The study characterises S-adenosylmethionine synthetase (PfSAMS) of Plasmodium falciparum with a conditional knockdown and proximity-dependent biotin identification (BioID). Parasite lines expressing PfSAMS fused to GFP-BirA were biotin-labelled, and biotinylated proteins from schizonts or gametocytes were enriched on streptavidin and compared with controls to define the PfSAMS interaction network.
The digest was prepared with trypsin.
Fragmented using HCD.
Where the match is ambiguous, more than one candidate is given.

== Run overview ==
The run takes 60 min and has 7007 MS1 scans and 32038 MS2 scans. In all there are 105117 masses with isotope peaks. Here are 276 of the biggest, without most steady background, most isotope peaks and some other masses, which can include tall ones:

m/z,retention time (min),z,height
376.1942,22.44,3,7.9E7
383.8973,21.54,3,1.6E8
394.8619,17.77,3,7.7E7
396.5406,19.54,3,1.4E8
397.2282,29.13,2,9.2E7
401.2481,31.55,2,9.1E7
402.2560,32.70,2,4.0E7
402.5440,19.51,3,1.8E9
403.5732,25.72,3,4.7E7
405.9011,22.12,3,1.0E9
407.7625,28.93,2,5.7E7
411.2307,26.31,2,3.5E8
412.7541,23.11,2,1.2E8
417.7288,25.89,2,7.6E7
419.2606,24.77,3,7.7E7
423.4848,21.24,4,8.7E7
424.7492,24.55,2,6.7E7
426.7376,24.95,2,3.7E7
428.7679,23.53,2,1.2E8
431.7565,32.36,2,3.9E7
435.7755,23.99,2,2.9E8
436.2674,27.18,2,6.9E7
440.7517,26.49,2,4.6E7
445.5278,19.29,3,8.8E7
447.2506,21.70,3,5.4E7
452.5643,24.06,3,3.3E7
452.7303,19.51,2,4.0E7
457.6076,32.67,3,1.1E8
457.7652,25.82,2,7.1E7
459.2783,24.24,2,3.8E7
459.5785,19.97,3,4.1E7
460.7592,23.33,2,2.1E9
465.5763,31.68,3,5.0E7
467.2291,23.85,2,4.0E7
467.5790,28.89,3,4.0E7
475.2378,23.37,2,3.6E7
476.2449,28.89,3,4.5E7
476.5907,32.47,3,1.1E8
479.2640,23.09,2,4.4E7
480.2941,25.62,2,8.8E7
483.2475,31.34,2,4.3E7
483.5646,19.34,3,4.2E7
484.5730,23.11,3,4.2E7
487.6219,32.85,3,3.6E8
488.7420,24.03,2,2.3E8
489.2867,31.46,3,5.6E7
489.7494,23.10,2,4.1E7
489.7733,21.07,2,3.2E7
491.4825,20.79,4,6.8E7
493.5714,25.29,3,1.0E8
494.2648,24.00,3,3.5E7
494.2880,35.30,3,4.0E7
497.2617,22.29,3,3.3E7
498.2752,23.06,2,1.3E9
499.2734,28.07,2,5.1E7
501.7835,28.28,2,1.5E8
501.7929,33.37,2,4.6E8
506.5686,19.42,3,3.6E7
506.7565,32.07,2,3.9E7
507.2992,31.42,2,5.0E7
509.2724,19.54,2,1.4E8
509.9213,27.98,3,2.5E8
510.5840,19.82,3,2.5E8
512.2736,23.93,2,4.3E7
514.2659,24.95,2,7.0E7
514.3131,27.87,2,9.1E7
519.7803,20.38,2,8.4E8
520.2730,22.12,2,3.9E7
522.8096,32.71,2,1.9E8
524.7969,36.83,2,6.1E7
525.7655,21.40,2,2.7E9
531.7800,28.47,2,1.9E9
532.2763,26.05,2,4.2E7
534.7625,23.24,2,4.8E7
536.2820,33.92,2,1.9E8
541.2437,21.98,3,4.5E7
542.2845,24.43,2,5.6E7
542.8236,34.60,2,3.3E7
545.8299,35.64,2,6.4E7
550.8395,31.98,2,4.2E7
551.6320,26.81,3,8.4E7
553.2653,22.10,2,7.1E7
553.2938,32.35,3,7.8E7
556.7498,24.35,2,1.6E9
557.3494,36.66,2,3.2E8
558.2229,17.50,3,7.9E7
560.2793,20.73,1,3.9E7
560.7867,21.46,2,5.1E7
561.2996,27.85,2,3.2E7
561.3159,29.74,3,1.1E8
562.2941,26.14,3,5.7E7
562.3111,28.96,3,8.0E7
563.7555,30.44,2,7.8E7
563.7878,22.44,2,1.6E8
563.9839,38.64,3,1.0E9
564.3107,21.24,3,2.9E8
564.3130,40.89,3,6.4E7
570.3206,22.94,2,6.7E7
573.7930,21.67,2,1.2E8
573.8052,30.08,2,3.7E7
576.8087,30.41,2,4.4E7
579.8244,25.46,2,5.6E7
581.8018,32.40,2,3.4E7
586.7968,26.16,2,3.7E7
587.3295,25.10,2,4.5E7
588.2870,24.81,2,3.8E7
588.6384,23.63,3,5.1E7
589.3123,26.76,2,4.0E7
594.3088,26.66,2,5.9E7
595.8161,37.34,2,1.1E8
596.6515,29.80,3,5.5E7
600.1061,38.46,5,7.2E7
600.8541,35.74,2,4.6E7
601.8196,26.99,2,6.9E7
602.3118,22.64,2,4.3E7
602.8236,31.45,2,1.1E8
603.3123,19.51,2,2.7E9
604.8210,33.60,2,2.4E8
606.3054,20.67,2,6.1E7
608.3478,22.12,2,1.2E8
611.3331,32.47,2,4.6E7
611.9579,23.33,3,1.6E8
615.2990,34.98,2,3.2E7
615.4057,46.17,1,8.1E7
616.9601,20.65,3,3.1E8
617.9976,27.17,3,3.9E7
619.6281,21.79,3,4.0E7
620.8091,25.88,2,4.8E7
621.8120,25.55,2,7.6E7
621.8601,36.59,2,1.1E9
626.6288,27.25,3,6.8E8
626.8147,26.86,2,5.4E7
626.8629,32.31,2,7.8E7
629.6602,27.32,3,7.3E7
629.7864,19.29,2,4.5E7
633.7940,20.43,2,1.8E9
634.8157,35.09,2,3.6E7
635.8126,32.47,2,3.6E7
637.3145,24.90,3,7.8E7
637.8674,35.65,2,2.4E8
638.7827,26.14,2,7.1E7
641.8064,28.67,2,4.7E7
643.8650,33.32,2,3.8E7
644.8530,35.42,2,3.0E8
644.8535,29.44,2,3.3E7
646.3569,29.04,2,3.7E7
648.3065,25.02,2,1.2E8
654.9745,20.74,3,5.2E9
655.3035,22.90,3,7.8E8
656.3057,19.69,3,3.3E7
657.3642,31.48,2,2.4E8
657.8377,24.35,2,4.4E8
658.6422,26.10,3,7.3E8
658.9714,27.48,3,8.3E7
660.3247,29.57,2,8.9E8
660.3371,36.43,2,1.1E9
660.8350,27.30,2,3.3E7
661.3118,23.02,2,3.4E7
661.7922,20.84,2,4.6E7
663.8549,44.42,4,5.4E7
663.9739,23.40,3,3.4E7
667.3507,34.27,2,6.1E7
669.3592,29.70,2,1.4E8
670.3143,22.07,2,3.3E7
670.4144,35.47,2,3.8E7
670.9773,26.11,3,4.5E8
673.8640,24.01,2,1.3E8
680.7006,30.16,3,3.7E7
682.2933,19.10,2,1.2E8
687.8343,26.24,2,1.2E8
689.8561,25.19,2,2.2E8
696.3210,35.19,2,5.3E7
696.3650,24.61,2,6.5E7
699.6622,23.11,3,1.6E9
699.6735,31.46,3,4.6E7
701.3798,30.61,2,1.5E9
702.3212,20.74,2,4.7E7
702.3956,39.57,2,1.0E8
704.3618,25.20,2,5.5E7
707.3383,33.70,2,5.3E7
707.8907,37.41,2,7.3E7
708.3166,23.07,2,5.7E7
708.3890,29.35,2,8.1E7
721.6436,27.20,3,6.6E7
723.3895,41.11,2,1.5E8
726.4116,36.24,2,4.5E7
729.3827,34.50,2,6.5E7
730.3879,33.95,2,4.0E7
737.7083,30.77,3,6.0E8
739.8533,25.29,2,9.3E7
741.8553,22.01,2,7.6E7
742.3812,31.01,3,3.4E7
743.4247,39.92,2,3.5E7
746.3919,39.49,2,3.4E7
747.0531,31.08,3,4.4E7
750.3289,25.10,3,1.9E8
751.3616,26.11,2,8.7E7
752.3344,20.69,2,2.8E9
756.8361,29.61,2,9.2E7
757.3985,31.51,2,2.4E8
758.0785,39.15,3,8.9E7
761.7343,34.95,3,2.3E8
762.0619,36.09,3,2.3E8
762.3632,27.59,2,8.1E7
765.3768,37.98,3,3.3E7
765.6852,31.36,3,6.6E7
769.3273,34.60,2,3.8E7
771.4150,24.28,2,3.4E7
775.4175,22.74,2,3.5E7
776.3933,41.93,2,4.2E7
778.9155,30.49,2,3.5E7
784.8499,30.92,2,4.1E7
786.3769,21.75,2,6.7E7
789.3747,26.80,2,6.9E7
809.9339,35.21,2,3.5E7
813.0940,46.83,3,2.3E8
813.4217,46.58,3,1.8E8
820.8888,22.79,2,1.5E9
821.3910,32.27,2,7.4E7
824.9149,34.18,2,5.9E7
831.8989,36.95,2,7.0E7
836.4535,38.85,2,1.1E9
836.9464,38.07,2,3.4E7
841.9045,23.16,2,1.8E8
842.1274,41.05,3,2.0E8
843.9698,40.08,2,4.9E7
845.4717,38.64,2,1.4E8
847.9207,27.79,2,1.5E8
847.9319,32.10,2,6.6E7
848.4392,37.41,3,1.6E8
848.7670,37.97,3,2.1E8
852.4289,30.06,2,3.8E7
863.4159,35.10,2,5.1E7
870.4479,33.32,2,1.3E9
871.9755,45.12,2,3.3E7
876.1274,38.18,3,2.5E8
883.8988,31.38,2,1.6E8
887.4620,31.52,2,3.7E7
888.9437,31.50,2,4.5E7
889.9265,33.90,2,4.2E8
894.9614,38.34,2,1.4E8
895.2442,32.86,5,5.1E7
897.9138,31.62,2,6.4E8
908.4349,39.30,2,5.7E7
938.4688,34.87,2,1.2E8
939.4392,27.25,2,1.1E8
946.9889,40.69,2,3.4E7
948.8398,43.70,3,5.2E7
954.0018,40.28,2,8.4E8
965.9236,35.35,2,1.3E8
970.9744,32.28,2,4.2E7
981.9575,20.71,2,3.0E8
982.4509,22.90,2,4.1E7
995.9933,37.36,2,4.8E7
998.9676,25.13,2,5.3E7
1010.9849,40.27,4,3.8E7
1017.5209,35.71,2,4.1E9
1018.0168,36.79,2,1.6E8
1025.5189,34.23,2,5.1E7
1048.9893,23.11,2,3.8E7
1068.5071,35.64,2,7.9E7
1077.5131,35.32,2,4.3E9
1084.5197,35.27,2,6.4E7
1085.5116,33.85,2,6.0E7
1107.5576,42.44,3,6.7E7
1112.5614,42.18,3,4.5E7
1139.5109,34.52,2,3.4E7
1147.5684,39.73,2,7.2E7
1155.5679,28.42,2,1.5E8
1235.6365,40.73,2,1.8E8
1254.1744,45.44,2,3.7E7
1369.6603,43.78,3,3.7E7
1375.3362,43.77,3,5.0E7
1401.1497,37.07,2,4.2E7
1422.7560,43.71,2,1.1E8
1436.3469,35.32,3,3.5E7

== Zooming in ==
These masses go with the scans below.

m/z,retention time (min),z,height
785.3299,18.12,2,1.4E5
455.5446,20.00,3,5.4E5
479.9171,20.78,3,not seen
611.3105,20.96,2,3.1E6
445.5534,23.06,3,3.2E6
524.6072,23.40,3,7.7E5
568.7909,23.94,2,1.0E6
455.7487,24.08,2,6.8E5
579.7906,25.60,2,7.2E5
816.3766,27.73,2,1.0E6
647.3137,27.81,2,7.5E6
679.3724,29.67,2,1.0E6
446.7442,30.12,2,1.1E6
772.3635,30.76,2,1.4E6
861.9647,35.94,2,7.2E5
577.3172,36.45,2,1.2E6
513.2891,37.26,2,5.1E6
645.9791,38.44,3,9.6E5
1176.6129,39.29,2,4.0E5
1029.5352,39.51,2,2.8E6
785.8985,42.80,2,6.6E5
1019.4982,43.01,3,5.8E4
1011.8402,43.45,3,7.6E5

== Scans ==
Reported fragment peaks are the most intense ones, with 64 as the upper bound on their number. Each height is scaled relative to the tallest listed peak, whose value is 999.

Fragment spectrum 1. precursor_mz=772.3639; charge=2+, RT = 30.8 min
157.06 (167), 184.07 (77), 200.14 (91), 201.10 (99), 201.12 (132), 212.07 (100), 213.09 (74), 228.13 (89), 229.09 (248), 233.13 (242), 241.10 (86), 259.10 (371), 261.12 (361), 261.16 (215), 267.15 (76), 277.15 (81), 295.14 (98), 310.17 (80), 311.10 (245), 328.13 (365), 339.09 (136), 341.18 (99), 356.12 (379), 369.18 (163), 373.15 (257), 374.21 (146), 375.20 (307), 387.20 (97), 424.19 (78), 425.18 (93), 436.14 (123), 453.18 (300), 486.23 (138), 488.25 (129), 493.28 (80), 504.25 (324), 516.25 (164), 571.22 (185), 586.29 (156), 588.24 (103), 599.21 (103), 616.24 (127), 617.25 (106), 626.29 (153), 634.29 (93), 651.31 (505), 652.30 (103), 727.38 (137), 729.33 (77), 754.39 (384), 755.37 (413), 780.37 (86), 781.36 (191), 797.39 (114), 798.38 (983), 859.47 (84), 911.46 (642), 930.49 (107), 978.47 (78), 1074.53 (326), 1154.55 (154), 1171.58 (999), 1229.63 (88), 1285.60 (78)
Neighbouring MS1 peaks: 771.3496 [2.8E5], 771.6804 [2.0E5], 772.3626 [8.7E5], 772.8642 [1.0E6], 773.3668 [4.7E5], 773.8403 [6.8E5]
Interpretation: SGNNPYIFFENNK (0.99)
Peak annotations: 261.16 = y2 | 375.20 = y3 | 504.25 = y4 | 651.31 = y5 | 798.38 = y6 | 911.46 = y7 | 1074.53 = y8 | 1171.58 = y9 | 586.29 = y9²⁺ | 259.10 = b3 | 373.15 = b4 | 486.23 = y4-H2O | 634.29 = y5-NH3 | 780.37 = y6-H2O | 781.36 = y6-NH3 | 1154.55 = y9-NH3 | 241.10 = b3-H2O | 356.12 = b4-NH3 | 453.18 = b5-NH3 | 616.24 = b6-NH3 | 729.33 = b7-NH3 | 201.10 = int. NN-CO | 229.09 = int. NN | 233.13 = int. PY-CO | 261.12 = int. PY | 267.15 = int. FF-CO | 277.15 = int. YI | 295.14 = int. FF | 374.21 = int. PYI | 424.19 = int. FFE | 488.25 = int. NPYI | 797.39 = int. PYIFFE

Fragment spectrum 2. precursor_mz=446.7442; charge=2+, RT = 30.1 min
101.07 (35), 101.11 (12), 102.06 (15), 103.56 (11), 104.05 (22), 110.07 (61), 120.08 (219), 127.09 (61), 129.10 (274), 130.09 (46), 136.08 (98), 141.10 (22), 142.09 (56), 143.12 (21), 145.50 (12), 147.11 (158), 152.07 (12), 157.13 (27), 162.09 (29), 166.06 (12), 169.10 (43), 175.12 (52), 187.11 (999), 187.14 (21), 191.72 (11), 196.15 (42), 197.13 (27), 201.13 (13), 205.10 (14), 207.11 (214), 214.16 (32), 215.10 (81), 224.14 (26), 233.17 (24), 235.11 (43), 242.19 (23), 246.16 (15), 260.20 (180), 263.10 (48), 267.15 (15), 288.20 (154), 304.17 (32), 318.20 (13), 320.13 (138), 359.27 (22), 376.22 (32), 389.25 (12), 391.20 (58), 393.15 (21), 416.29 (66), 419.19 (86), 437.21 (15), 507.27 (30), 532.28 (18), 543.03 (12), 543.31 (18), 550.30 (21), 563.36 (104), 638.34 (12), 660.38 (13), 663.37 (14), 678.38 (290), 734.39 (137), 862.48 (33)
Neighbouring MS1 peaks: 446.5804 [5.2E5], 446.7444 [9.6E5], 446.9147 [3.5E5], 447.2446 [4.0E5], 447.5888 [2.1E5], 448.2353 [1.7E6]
Interpretation: DVDFGVLK (0.99)
Peak annotations: 147.11 = y1 | 260.20 = y2 | 359.27 = y3 | 416.29 = y4 | 563.36 = y5 | 678.38 = y6 | 215.10 = b2 | 129.10 = y1-H2O | 130.09 = y1-NH3 | 242.19 = y2-H2O | 187.11 = a2 | 205.10 = int. FG | 235.11 = int. DF-CO | 263.10 = int. DF | 304.17 = int. FGV | 320.13 = int. DFG | 419.19 = int. VDFG | 101.11 = imm. K | 120.08 = imm. F

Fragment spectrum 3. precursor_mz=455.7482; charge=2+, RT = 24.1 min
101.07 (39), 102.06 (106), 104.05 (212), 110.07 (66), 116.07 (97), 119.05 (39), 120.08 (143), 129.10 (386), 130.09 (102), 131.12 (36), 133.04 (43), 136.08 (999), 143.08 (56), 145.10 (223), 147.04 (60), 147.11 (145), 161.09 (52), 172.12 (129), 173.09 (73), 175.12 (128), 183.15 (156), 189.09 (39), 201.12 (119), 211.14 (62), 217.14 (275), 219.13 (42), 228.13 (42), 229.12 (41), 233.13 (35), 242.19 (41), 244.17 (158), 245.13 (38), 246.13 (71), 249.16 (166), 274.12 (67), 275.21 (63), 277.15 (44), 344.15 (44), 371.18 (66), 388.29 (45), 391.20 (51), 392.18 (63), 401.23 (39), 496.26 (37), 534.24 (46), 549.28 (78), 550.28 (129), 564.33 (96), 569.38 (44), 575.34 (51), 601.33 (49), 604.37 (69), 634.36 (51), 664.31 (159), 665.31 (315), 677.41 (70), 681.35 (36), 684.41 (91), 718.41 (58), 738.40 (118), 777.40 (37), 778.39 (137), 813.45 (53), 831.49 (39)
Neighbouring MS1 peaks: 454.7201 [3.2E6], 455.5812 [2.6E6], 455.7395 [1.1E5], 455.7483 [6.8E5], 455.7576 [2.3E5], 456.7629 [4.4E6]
Interpretation: TAYLDLSK (0.90)
Peak annotations: 147.11 = y1 | 575.34 = y5 | 738.40 = y6 | 173.09 = b2 | 129.10 = y1-H2O | 130.09 = y1-NH3 | 145.10 = a2 | 392.18 = int. YLD | 136.08 = imm. Y

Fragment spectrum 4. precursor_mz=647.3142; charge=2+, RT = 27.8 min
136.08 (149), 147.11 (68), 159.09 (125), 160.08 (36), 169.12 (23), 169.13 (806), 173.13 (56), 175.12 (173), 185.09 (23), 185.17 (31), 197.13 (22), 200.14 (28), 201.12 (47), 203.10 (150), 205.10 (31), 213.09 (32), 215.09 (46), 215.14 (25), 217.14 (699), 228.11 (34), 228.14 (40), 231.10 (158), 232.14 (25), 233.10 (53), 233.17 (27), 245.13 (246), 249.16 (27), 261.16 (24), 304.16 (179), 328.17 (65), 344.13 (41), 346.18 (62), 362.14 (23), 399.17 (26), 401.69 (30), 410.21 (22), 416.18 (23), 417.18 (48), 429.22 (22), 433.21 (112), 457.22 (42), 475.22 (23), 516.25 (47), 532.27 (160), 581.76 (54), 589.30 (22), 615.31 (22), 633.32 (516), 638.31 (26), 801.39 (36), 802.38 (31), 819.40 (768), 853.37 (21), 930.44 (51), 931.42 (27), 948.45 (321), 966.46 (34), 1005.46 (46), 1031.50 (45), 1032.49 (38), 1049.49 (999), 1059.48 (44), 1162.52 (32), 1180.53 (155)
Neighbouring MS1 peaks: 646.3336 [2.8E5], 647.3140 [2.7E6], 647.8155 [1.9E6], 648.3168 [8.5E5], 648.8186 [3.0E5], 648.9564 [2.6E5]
Interpretation: LMTEWTVEER (0.99)
Peak annotations: 175.12 = y1 | 304.16 = y2 | 433.21 = y3 | 532.27 = y4 | 633.32 = y5 | 819.40 = y6 | 410.21 = y6²⁺ | 948.45 = y7 | 1049.49 = y8 | 1180.53 = y9 | 245.13 = b2 | 346.18 = b3 | 475.22 = b4 | 416.18 = y3-NH3 | 615.31 = y5-H2O | 801.39 = y6-H2O | 802.38 = y6-NH3 | 401.69 = y6-NH3²⁺ | 930.44 = y7-H2O | 931.42 = y7-NH3 | 516.25 = y8-H2O²⁺ | 1162.52 = y9-H2O | 581.76 = y9-H2O²⁺ | 328.17 = b3-H2O | 457.22 = b4-H2O | 217.14 = a2 | 638.31 = precursor-H2O²⁺ | 173.13 = int. TV-CO | 201.12 = int. TV | 203.10 = int. TE-CO | 205.10 = int. MT-CO | 213.09 = int. TE-H2O | 215.09 = int. MT-H2O | 231.10 = int. TE | 233.10 = int. MT | 344.13 = int. MTE-H2O | 362.14 = int. MTE | 399.17 = int. TEW-H2O | 417.18 = int. TEW | 159.09 = imm. W

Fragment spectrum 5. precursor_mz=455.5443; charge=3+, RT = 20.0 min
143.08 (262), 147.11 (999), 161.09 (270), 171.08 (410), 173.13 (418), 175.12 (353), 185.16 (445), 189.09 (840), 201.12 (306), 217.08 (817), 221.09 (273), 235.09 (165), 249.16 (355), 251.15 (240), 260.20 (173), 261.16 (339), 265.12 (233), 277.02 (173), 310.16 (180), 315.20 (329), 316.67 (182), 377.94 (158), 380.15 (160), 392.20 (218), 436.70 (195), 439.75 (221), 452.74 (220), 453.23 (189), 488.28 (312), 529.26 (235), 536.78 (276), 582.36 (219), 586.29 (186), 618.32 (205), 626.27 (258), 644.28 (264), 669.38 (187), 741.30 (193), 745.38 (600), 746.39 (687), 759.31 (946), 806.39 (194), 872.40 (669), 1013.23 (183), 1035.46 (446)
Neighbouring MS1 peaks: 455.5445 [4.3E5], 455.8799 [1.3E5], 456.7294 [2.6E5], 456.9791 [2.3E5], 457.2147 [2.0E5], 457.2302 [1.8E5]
Interpretation: ISEYIDDHMNK (0.99)
Peak annotations: 147.11 = y1 | 261.16 = y2 | 392.20 = y3 | 529.26 = y4 | 644.28 = y5 | 759.31 = y6 | 872.40 = y7 | 436.70 = y7²⁺ | 1035.46 = y8 | 626.27 = y10²⁺ | 201.12 = b2 | 741.30 = y6-H2O | 173.13 = a2 | 380.15 = int. SEY

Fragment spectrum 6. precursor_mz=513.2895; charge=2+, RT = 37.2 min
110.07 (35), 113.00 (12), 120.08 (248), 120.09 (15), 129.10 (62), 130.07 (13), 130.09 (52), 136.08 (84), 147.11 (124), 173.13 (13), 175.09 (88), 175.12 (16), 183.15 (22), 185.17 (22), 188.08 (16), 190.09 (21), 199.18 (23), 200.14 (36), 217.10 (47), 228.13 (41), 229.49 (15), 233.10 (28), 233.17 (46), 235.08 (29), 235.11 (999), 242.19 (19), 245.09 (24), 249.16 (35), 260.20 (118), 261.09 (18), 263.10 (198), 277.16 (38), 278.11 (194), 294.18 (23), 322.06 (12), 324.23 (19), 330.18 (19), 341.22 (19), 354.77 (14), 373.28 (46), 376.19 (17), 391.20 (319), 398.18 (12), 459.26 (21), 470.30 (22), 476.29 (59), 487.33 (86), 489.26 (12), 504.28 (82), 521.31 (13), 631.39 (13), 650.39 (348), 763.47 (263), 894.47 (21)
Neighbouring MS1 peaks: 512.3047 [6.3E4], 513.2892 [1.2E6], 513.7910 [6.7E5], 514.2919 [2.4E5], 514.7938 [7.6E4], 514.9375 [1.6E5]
Interpretation: DFIYNILK (0.99)
Peak annotations: 147.11 = y1 | 260.20 = y2 | 373.28 = y3 | 487.33 = y4 | 650.39 = y5 | 763.47 = y6 | 263.10 = b2 | 376.19 = b3 | 129.10 = y1-H2O | 130.09 = y1-NH3 | 242.19 = y2-H2O | 470.30 = y4-NH3 | 245.09 = b2-H2O | 235.11 = a2 | 504.28 = precursor-H2O²⁺ | 200.14 = int. NI-CO | 228.13 = int. NI | 249.16 = int. IY-CO | 277.16 = int. IY | 278.11 = int. YN | 341.22 = int. NIL | 391.20 = int. IYN | 120.08 = imm. F | 136.08 = imm. Y

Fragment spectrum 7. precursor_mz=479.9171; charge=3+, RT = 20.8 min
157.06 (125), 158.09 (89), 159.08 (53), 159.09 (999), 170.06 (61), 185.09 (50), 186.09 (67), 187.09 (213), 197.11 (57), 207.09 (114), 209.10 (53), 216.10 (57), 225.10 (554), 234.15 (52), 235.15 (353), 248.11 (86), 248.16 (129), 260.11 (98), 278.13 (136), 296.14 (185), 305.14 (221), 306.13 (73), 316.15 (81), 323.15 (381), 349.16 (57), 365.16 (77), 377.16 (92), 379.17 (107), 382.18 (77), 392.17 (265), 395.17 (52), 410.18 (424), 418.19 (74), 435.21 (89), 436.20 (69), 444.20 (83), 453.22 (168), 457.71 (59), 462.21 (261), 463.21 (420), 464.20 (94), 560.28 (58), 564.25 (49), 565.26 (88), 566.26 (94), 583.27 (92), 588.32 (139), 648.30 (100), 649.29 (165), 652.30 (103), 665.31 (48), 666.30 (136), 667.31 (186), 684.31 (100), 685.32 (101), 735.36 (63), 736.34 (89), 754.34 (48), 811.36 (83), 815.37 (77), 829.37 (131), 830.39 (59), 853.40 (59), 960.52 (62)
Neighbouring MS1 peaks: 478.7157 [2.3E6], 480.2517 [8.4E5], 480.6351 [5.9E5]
Interpretation: YVSQGHELYITK (0.35)
Peak annotations: 248.16 = y2 | 960.52 = y8 | 588.32 = y10²⁺ | 392.17 = b7-H2O²⁺ | 235.15 = a2

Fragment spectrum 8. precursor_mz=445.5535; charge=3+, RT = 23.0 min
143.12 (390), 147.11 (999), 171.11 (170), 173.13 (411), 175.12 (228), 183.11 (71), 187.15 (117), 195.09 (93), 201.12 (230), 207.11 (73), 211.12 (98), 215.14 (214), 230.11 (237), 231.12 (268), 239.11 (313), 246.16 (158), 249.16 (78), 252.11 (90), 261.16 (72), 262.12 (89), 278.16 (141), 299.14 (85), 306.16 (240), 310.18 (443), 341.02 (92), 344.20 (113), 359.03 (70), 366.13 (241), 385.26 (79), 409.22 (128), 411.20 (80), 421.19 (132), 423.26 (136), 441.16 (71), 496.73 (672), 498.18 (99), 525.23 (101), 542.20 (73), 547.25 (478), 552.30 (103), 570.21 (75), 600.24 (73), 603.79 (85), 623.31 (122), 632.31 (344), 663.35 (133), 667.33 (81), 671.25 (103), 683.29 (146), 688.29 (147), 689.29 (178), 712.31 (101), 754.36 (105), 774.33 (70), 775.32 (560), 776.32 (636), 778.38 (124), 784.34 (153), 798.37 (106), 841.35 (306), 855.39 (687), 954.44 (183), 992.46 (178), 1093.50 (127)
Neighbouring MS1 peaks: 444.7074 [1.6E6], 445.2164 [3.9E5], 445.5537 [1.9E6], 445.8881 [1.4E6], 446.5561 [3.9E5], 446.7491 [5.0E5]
Interpretation: AGITHGMDELYK (0.99)
Peak annotations: 147.11 = y1 | 310.18 = y2 | 423.26 = y3 | 552.30 = y4 | 667.33 = y5 | 798.37 = y6 | 855.39 = y7 | 992.46 = y8 | 496.73 = y8²⁺ | 1093.50 = y9 | 547.25 = y9²⁺ | 603.79 = y10²⁺ | 632.31 = y11²⁺ | 409.22 = int. GITH | 441.16 = int. HGMD

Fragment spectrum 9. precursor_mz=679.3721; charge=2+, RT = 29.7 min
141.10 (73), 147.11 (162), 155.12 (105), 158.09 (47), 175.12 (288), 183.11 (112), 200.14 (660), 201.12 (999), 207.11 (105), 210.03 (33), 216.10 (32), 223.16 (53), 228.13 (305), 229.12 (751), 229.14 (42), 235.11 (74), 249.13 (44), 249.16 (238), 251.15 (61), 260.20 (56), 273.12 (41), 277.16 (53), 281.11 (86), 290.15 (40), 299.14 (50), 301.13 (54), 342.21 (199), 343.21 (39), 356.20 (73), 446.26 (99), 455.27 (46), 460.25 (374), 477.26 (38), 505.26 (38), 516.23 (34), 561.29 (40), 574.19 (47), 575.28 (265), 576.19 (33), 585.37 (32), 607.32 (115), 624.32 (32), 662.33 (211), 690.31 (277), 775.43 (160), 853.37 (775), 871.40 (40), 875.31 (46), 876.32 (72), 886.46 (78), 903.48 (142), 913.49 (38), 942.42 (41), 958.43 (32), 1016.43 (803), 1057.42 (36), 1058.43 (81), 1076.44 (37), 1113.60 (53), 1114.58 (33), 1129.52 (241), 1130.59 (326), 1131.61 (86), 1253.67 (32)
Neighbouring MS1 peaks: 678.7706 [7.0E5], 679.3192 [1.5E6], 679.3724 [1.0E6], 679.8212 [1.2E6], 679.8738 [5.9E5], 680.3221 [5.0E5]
Interpretation: NINLQITDGEIK (0.99)
Peak annotations: 147.11 = y1 | 260.20 = y2 | 446.26 = y4 | 561.29 = y5 | 662.33 = y6 | 775.43 = y7 | 903.48 = y8 | 1130.59 = y10 | 228.13 = b2 | 455.27 = b4 | 886.46 = y8-NH3 | 1113.60 = y10-NH3 | 200.14 = a2 | 356.20 = int. NLQ
Apparently also in the isolation window: DLLYYDDGIDR, charge 2, m/z 679.32; its peaks: 175.12 = y1 | 229.12 = b2 | 290.15 = y2 | 460.25 = y4 | 505.26 = b4 | 575.28 = y5 | 690.31 = y6 | 853.37 = y7 | 1129.52 = y9

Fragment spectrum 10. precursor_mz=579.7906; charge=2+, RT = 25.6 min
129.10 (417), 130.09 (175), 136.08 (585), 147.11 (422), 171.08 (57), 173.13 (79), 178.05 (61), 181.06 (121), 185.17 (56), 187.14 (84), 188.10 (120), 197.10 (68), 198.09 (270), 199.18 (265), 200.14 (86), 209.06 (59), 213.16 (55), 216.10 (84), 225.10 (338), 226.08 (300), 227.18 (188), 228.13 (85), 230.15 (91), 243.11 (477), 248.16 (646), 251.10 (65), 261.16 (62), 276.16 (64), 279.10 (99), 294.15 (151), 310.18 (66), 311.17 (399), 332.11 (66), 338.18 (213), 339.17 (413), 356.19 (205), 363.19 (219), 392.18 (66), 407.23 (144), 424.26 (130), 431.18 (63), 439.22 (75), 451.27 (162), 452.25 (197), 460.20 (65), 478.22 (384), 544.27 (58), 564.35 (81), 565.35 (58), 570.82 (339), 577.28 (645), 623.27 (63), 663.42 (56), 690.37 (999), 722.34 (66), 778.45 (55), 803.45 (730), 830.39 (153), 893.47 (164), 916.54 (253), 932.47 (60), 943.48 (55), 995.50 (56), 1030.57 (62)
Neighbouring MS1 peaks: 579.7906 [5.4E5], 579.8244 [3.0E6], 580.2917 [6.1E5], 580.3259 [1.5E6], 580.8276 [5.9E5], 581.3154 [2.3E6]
Interpretation: NTIYDIYEK (0.80)
Peak annotations: 147.11 = y1 | 276.16 = y2 | 439.22 = y3 | 830.39 = y6 | 943.48 = y7 | 216.10 = b2 | 129.10 = y1-H2O | 130.09 = y1-NH3 | 198.09 = b2-H2O | 311.17 = b3-H2O | 188.10 = a2 | 136.08 = imm. Y
Apparently also in the isolation window: QNIIIVDDTK, charge 2, m/z 579.82; its peaks: 243.11 = b2 | 248.16 = y2 | 356.19 = b3 | 363.19 = y3 | 478.22 = y4 | 577.28 = y5 | 690.37 = y6 | 803.45 = y7 | 916.54 = y8

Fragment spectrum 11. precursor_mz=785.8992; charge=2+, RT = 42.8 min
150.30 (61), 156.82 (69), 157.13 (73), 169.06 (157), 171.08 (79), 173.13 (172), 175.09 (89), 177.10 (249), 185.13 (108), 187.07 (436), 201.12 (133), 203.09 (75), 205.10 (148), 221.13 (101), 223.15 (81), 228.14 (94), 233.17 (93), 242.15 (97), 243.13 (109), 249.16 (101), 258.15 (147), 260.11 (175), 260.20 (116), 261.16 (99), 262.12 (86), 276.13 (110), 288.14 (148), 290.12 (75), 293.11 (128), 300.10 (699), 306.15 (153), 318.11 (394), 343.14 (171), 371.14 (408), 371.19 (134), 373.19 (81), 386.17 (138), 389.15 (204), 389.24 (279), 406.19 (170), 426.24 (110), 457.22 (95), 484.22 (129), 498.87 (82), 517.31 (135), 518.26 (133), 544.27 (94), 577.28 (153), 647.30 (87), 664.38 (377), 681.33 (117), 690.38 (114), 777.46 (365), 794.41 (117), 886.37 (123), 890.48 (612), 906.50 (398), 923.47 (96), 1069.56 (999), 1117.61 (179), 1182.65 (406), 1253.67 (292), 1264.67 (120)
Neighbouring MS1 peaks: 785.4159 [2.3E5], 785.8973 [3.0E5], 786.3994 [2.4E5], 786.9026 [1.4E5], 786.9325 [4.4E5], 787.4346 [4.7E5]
Interpretation: EGMALYELFQLEK (0.99)
Peak annotations: 389.24 = y3 | 517.31 = y4 | 777.46 = y6 | 906.50 = y7 | 1069.56 = y8 | 1182.65 = y9 | 1253.67 = y10 | 187.07 = b2 | 318.11 = b3 | 389.15 = b4 | 258.15 = y2-H2O | 169.06 = b2-H2O | 300.10 = b3-H2O | 371.14 = b4-H2O | 484.22 = b5-H2O | 647.30 = b6-H2O | 290.12 = a3 | 157.13 = int. AL-CO | 175.09 = int. MA-CO | 185.13 = int. AL | 203.09 = int. MA | 233.17 = int. LF-CO | 242.15 = int. QL | 243.13 = int. EL | 260.11 = int. GMA | 261.16 = int. LF | 293.11 = int. YE | 371.19 = int. QLE | 373.19 = int. GMAL | 518.26 = int. ELFQ
Apparently also in the isolation window: GFTFNISLLSDDIK, charge 2, m/z 785.42; its peaks: 205.10 = b2 | 260.20 = y2 | 306.15 = b3 | 577.28 = y5 | 890.48 = y8 | 1117.61 = y10

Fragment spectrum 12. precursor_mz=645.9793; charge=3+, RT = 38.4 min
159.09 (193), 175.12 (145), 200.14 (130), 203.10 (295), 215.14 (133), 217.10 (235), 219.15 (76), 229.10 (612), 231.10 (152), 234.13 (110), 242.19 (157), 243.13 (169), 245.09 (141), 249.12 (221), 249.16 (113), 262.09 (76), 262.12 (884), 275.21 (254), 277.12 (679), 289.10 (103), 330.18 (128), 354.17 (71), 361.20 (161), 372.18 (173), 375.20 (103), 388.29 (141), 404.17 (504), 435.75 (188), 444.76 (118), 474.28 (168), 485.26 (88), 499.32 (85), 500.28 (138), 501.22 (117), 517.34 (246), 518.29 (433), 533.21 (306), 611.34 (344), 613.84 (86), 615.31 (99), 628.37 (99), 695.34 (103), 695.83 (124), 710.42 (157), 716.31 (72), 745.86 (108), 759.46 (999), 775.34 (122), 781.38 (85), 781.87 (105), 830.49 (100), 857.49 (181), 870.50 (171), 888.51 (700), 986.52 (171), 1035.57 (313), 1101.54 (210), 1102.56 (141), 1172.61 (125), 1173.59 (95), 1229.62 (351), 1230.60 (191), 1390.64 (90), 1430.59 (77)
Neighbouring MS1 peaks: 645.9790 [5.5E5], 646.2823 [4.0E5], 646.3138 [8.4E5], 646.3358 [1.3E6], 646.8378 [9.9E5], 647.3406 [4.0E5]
Interpretation: FNIATC[Carbamidomethyl]GADEFVHLWR (0.99)
Peak annotations: 175.12 = y1 | 361.20 = y2 | 474.28 = y3 | 611.34 = y4 | 710.42 = y5 | 857.49 = y6 | 986.52 = y7 | 1101.54 = y8 | 1172.61 = y9 | 1229.62 = y10 | 615.31 = y10²⁺ | 695.34 = y11²⁺ | 745.86 = y12²⁺ | 781.38 = y13²⁺ | 262.12 = b2 | 375.20 = b3 | 485.26 = y7-NH3²⁺ | 245.09 = b2-NH3 | 234.13 = a2 | 289.10 = int. C[Carbamidomethyl]GA | 159.09 = imm. W | 695.83 = y11²⁺ isotope | 781.87 = y13²⁺ isotope

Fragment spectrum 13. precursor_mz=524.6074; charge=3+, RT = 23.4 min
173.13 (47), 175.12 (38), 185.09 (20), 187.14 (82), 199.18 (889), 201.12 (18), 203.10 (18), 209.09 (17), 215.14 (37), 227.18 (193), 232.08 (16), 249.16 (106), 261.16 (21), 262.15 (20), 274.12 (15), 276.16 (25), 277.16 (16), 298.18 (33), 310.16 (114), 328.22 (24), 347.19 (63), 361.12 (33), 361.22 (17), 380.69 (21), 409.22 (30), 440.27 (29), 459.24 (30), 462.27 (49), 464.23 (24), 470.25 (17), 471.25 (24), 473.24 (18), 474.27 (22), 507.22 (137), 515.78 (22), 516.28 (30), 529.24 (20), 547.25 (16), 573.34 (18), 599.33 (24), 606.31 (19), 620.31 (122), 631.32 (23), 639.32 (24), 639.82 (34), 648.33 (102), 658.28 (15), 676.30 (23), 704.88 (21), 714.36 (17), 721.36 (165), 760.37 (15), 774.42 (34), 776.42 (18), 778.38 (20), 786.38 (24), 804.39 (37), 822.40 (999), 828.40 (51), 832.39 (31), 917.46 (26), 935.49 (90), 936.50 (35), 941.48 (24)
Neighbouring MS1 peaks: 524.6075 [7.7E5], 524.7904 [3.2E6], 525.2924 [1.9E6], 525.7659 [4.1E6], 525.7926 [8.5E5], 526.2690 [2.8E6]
Interpretation: unidentified

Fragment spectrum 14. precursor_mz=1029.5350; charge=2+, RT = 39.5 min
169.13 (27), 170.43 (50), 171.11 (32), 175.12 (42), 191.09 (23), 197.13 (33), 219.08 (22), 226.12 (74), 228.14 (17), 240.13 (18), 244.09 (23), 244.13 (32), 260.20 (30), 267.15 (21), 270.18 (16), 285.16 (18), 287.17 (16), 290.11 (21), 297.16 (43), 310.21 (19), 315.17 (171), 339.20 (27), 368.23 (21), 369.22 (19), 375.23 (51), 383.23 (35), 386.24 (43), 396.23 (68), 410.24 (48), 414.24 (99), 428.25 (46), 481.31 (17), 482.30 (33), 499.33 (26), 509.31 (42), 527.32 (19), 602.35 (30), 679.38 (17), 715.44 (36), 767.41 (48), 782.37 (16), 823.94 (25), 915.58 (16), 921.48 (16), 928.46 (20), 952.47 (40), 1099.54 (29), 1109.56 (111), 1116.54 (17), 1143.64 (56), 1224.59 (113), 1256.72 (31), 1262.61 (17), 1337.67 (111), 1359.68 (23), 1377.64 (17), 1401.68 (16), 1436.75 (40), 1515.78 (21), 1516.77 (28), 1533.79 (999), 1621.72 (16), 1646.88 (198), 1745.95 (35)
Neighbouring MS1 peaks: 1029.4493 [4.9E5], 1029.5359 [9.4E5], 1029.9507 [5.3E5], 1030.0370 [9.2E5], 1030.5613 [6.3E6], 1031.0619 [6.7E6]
Interpretation: GINEDC[Carbamidomethyl]LINNSILNIDIK (0.90)
Peak annotations: 260.20 = y2 | 375.23 = y3 | 602.35 = y5 | 715.44 = y6 | 1143.64 = y10 | 1256.72 = y11 | 171.11 = b2 | 285.16 = b3 | 267.15 = b3-H2O
Apparently also in the isolation window: SMAFDEDYFGLEYDLSR, charge 2, m/z 1029.45; its peaks: 175.12 = y1 | 219.08 = b2 | 782.37 = y6 | 952.47 = y8 | 1262.61 = y10 | 1377.64 = y11

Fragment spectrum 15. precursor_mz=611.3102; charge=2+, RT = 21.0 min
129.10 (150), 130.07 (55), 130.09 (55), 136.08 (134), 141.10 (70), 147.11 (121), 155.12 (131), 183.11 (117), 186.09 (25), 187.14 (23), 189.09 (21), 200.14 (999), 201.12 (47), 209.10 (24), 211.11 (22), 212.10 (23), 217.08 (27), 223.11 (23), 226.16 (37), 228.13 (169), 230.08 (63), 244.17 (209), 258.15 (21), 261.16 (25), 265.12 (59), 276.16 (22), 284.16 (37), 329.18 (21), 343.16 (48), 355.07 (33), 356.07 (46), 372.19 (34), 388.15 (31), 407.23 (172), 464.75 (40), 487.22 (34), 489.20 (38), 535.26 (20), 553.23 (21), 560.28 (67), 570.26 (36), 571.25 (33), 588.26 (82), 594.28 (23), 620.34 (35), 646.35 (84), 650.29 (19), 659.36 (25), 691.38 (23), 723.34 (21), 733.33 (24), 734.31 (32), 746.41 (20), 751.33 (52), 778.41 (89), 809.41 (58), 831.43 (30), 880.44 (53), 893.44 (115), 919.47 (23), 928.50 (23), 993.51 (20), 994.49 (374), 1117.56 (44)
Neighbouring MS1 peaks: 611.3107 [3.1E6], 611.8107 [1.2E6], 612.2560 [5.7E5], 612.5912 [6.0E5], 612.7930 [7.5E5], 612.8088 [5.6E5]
Interpretation: NITDSANVYPK (0.99)
Peak annotations: 147.11 = y1 | 244.17 = y2 | 407.23 = y3 | 620.34 = y5 | 691.38 = y6 | 778.41 = y7 | 893.44 = y8 | 994.49 = y9 | 228.13 = b2 | 329.18 = b3 | 129.10 = y1-H2O | 130.09 = y1-NH3 | 226.16 = y2-H2O | 211.11 = b2-NH3 | 200.14 = a2 | 186.09 = int. AN | 189.09 = int. TD-CO | 217.08 = int. TD | 372.19 = int. SANV | 388.15 = int. DSAN | 136.08 = imm. Y

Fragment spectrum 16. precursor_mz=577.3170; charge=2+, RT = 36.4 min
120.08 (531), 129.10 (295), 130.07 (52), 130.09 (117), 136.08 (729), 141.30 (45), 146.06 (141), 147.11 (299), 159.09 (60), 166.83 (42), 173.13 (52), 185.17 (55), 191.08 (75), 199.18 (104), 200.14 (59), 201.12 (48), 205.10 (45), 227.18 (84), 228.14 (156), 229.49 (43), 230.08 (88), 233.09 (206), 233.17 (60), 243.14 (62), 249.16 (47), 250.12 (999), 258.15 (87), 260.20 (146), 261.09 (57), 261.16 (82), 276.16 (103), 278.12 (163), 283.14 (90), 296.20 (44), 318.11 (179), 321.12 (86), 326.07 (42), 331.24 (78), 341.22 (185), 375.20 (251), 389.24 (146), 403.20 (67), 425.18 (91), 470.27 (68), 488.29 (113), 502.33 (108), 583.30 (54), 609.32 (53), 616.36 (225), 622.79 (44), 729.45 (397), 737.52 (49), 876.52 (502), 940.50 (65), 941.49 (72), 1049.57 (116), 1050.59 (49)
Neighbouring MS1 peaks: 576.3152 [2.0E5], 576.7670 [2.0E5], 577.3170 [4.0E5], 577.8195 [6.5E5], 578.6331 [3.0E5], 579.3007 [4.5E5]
Interpretation: NYFINLLEK (0.99)
Peak annotations: 147.11 = y1 | 276.16 = y2 | 389.24 = y3 | 502.33 = y4 | 616.36 = y5 | 729.45 = y6 | 876.52 = y7 | 278.12 = b2 | 425.18 = b3 | 129.10 = y1-H2O | 130.09 = y1-NH3 | 258.15 = y2-H2O | 261.09 = b2-NH3 | 250.12 = a2 | 199.18 = int. LL-CO | 200.14 = int. IN-CO | 227.18 = int. LL | 228.14 = int. IN | 233.17 = int. FI-CO | 243.14 = int. LE | 261.16 = int. FI | 341.22 = int. INL | 375.20 = int. FIN | 120.08 = imm. F | 136.08 = imm. Y

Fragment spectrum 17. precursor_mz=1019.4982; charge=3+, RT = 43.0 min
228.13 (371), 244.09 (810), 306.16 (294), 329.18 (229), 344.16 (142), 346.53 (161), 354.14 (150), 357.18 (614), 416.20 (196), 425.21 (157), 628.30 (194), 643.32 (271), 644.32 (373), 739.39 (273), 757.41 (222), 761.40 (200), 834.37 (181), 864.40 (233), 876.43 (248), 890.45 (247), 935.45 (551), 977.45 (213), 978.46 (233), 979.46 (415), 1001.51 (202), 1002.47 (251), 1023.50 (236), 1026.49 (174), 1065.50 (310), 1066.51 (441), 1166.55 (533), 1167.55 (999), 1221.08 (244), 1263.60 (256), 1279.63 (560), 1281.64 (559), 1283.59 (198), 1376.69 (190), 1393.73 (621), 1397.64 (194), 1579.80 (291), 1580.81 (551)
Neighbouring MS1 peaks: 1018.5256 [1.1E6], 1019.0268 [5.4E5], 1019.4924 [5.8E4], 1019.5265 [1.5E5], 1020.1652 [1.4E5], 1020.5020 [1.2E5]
Interpretation: DQLFISPIEHTTSFTNTTFDVIQDMR (0.90)
Peak annotations: 306.16 = y2 | 761.40 = y6 | 876.43 = y7 | 1023.50 = y8 | 244.09 = b2 | 357.18 = b3 | 1281.64 = b11 | 644.32 = y5-H2O | 329.18 = a3

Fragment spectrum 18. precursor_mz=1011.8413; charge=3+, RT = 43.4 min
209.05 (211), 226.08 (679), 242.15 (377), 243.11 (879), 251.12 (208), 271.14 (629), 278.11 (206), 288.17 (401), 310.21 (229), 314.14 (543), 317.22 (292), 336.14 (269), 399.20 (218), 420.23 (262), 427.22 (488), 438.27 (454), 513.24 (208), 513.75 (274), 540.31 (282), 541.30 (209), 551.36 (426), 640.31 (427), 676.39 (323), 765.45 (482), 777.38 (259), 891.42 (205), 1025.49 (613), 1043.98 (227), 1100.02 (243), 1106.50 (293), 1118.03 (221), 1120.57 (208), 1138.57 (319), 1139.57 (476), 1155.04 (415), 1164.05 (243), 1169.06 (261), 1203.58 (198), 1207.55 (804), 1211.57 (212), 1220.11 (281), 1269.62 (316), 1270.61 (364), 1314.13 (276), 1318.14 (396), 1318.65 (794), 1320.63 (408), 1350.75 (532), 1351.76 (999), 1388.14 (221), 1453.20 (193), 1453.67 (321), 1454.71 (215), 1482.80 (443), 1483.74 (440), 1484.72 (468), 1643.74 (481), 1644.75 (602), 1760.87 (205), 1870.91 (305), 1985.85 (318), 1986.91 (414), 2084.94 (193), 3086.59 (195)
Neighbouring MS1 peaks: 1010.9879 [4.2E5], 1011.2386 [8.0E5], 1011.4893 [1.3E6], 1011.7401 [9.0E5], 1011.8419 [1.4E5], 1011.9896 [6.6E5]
Interpretation: GVNQPVIQLVDNIC[Carbamidomethyl]YITSQNHGYC[Carbamidomethyl]LK (0.99)
Peak annotations: 420.23 = y3 | 640.31 = y5 | 777.38 = y6 | 891.42 = y7 | 1106.50 = y9 | 1207.55 = y10 | 1320.63 = y11 | 1643.74 = y13 | 1985.85 = y16 | 2084.94 = y17 | 1220.11 = y20²⁺ | 1269.62 = y21²⁺ | 1318.14 = y22²⁺ | 271.14 = b3 | 399.20 = b4 | 1155.04 = y19-NH3²⁺ | 1211.57 = y20-NH3²⁺ | 310.21 = int. PVI | 438.27 = int. QPVI | 551.36 = int. PVIQL | 1318.65 = y22²⁺ isotope | 1644.75 = y13 isotope
Apparently also in the isolation window: SPELIGAGDQGIMFGYATDETENYMPLTHHYATLLGK, charge 4, m/z 1010.99; its peaks: 314.14 = b3 | 317.22 = y3 | 427.22 = b4 | 540.31 = b5 | 765.45 = y7 | 1025.49 = b11 | 1138.57 = b12 | 1350.75 = y12

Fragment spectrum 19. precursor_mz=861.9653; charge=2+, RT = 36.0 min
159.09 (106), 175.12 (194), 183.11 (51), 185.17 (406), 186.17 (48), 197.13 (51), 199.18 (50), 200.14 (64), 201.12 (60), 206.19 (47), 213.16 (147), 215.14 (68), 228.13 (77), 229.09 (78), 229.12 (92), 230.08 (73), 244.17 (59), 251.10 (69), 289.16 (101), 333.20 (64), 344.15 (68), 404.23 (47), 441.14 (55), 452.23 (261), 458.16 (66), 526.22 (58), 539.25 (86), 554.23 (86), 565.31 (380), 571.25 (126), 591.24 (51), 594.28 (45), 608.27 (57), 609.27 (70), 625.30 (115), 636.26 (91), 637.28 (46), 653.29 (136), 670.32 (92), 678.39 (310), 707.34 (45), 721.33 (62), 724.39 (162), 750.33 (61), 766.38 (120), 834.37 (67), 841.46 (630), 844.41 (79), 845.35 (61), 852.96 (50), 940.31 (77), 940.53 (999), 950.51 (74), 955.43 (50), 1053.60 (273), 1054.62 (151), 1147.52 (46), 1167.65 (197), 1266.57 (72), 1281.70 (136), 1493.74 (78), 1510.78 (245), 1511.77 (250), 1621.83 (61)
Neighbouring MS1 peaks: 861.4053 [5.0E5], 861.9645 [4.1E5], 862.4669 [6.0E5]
Interpretation: LVDNNNIVYIIYNR (0.99)
Peak annotations: 175.12 = y1 | 289.16 = y2 | 452.23 = y3 | 565.31 = y4 | 678.39 = y5 | 841.46 = y6 | 940.53 = y7 | 1053.60 = y8 | 1167.65 = y9 | 1281.70 = y10 | 1510.78 = y12 | 213.16 = b2 | 670.32 = b6 | 1493.74 = y12-NH3 | 539.25 = b5-NH3 | 653.29 = b6-NH3 | 766.38 = b7-NH3 | 185.17 = a2 | 852.96 = precursor-H2O²⁺ | 200.14 = int. NI-CO | 228.13 = int. NI | 229.09 = int. NN | 230.08 = int. DN | 458.16 = int. DNNN | 186.17 = a2 isotope

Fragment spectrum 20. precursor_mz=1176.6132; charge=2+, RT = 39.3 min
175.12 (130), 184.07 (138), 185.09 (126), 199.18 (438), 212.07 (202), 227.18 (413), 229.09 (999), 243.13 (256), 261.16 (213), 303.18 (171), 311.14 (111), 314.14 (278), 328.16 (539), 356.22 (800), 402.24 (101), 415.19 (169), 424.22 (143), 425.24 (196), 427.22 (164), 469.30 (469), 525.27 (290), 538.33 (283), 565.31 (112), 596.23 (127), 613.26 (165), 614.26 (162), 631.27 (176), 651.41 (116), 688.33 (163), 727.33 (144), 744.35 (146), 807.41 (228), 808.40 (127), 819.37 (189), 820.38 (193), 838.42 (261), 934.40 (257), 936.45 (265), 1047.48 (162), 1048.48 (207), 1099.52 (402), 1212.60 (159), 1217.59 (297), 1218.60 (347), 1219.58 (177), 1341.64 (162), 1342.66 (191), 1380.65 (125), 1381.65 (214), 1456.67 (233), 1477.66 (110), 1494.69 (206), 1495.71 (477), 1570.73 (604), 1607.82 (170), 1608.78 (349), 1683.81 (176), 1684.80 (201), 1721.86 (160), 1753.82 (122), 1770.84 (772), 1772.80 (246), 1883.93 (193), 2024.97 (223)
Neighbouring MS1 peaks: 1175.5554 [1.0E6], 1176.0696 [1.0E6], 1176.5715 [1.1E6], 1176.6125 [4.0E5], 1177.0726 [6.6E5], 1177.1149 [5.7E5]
Interpretation: LIELISINDELYENQYVQR (0.99)
Peak annotations: 175.12 = y1 | 303.18 = y2 | 402.24 = y3 | 565.31 = y4 | 807.41 = y6 | 936.45 = y7 | 1099.52 = y8 | 1212.60 = y9 | 1341.64 = y10 | 1456.67 = y11 | 1570.73 = y12 | 1683.81 = y13 | 1770.84 = y14 | 1883.93 = y15 | 227.18 = b2 | 356.22 = b3 | 469.30 = b4 | 1753.82 = y14-NH3 | 651.41 = b6-H2O | 199.18 = a2 | 1684.80 = y13 isotope
Apparently also in the isolation window: NNVSSEIINYGIIDMYTYNK, charge 2, m/z 1176.07; its peaks: 229.09 = b2 | 261.16 = y2 | 328.16 = b3 | 415.19 = b4 | 424.22 = y3 | 525.27 = y4 | 631.27 = b6 | 688.33 = y5 | 744.35 = b7 | 934.40 = y7 | 1047.48 = y8 | 1217.59 = y10 | 1380.65 = y11

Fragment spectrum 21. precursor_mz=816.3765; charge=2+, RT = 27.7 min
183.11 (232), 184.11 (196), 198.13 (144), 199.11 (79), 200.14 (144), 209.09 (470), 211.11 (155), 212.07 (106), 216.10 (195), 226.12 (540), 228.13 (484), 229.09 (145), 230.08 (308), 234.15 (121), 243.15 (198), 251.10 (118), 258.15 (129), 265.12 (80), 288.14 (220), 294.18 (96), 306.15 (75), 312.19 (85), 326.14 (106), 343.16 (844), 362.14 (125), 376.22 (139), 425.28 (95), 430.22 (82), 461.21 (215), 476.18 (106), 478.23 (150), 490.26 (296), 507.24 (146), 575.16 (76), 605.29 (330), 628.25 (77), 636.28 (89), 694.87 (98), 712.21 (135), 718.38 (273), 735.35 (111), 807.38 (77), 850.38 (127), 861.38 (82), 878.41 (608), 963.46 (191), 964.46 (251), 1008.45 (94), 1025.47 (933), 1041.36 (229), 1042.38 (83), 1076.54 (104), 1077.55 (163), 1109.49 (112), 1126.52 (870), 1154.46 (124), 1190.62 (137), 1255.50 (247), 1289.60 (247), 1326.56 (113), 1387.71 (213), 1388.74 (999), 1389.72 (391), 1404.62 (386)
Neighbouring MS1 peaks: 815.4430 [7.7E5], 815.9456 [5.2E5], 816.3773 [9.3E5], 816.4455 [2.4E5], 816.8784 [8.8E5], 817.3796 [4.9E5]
Interpretation: LNDYTFC[Carbamidomethyl]LDNTQK (0.99)
Peak annotations: 376.22 = y3 | 490.26 = y4 | 605.29 = y5 | 718.38 = y6 | 878.41 = y7 | 1025.47 = y8 | 1126.52 = y9 | 1289.60 = y10 | 1404.62 = y11 | 228.13 = b2 | 343.16 = b3 | 258.15 = y2-NH3 | 861.38 = y7-NH3 | 1008.45 = y8-NH3 | 1109.49 = y9-NH3 | 636.28 = y10-H2O²⁺ | 211.11 = b2-NH3 | 200.14 = a2 | 216.10 = int. NT | 230.08 = int. ND | 265.12 = int. YT
Apparently also in the isolation window: NKPTLILDVEGTDSK, charge 2, m/z 815.44; its peaks: 234.15 = y2 | 243.15 = b2 | 507.24 = y5 | 735.35 = y7 | 850.38 = y8 | 963.46 = y9

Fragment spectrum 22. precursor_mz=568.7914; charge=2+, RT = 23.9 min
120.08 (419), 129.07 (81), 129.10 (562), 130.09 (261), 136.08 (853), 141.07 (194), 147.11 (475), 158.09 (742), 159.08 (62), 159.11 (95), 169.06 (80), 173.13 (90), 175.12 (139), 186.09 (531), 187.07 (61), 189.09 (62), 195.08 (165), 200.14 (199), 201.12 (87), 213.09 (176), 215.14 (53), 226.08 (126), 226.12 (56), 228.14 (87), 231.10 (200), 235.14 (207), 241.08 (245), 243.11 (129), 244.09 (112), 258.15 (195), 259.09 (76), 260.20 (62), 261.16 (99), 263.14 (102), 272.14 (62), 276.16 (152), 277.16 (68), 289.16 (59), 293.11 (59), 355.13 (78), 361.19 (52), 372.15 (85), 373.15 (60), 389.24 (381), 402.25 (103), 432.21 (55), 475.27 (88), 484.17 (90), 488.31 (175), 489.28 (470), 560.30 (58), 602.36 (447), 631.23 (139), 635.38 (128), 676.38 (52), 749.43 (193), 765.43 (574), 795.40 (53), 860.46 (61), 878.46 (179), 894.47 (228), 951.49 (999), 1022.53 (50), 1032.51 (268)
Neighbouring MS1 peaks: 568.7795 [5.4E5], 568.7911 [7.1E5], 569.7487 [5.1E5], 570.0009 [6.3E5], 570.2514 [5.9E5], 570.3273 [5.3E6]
Interpretation: NAGEYLSLNR (0.99)
Peak annotations: 175.12 = y1 | 289.16 = y2 | 402.25 = y3 | 489.28 = y4 | 602.36 = y5 | 765.43 = y6 | 894.47 = y7 | 951.49 = y8 | 1022.53 = y9 | 186.09 = b2 | 243.11 = b3 | 372.15 = b4 | 272.14 = y2-NH3 | 169.06 = b2-NH3 | 226.08 = b3-NH3 | 355.13 = b4-NH3 | 158.09 = a2 | 129.07 = int. AG | 159.08 = int. GE-CO | 173.13 = int. LS-CO | 187.07 = int. GE | 200.14 = int. LN-CO | 201.12 = int. LS | 228.14 = int. LN | 277.16 = int. YL | 293.11 = int. EY | 136.08 = imm. Y
Apparently also in the isolation window: EEENFVLEK, charge 2, m/z 568.78; its peaks: 147.11 = y1 | 259.09 = b2 | 276.16 = y2 | 389.24 = y3 | 488.31 = y4 | 635.38 = y5 | 878.46 = y7

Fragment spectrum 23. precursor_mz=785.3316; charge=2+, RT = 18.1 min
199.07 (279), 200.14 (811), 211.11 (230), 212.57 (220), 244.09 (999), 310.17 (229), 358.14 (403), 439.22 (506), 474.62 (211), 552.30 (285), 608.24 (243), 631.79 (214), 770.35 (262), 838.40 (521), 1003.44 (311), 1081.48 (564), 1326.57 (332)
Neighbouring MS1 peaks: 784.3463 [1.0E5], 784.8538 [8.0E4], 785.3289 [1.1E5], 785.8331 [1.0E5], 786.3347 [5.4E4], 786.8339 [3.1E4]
Interpretation: NENMNEGNDIYEK (0.99)
Peak annotations: 439.22 = y3 | 552.30 = y4 | 838.40 = y7 | 1081.48 = y9 | 1326.57 = y11 | 244.09 = b2 | 358.14 = b3

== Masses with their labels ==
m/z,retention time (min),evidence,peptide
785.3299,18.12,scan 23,NENMNEGNDIYEK
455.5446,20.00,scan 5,ISEYIDDHMNK
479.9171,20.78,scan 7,YVSQGHELYITK (only a guess)
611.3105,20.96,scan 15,NITDSANVYPK
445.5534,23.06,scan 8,AGITHGMDELYK
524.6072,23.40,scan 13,unknown
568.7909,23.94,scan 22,NAGEYLSLNR
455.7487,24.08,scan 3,TAYLDLSK
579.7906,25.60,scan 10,NTIYDIYEK (uncertain)
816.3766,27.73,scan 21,LNDYTFC[Carbamidomethyl]LDNTQK
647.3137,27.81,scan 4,LMTEWTVEER
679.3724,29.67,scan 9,NINLQITDGEIK
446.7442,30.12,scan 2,DVDFGVLK
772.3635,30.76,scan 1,SGNNPYIFFENNK
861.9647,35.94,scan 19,LVDNNNIVYIIYNR
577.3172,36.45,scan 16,NYFINLLEK
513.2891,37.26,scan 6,DFIYNILK
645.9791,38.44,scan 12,FNIATC[Carbamidomethyl]GADEFVHLWR
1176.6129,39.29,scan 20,LIELISINDELYENQYVQR
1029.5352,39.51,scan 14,GINEDC[Carbamidomethyl]LINNSILNIDIK
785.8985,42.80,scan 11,EGMALYELFQLEK
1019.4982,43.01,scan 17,DQLFISPIEHTTSFTNTTFDVIQDMR
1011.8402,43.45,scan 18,GVNQPVIQLVDNIC[Carbamidomethyl]YITSQNHGYC[Carbamidomethyl]LK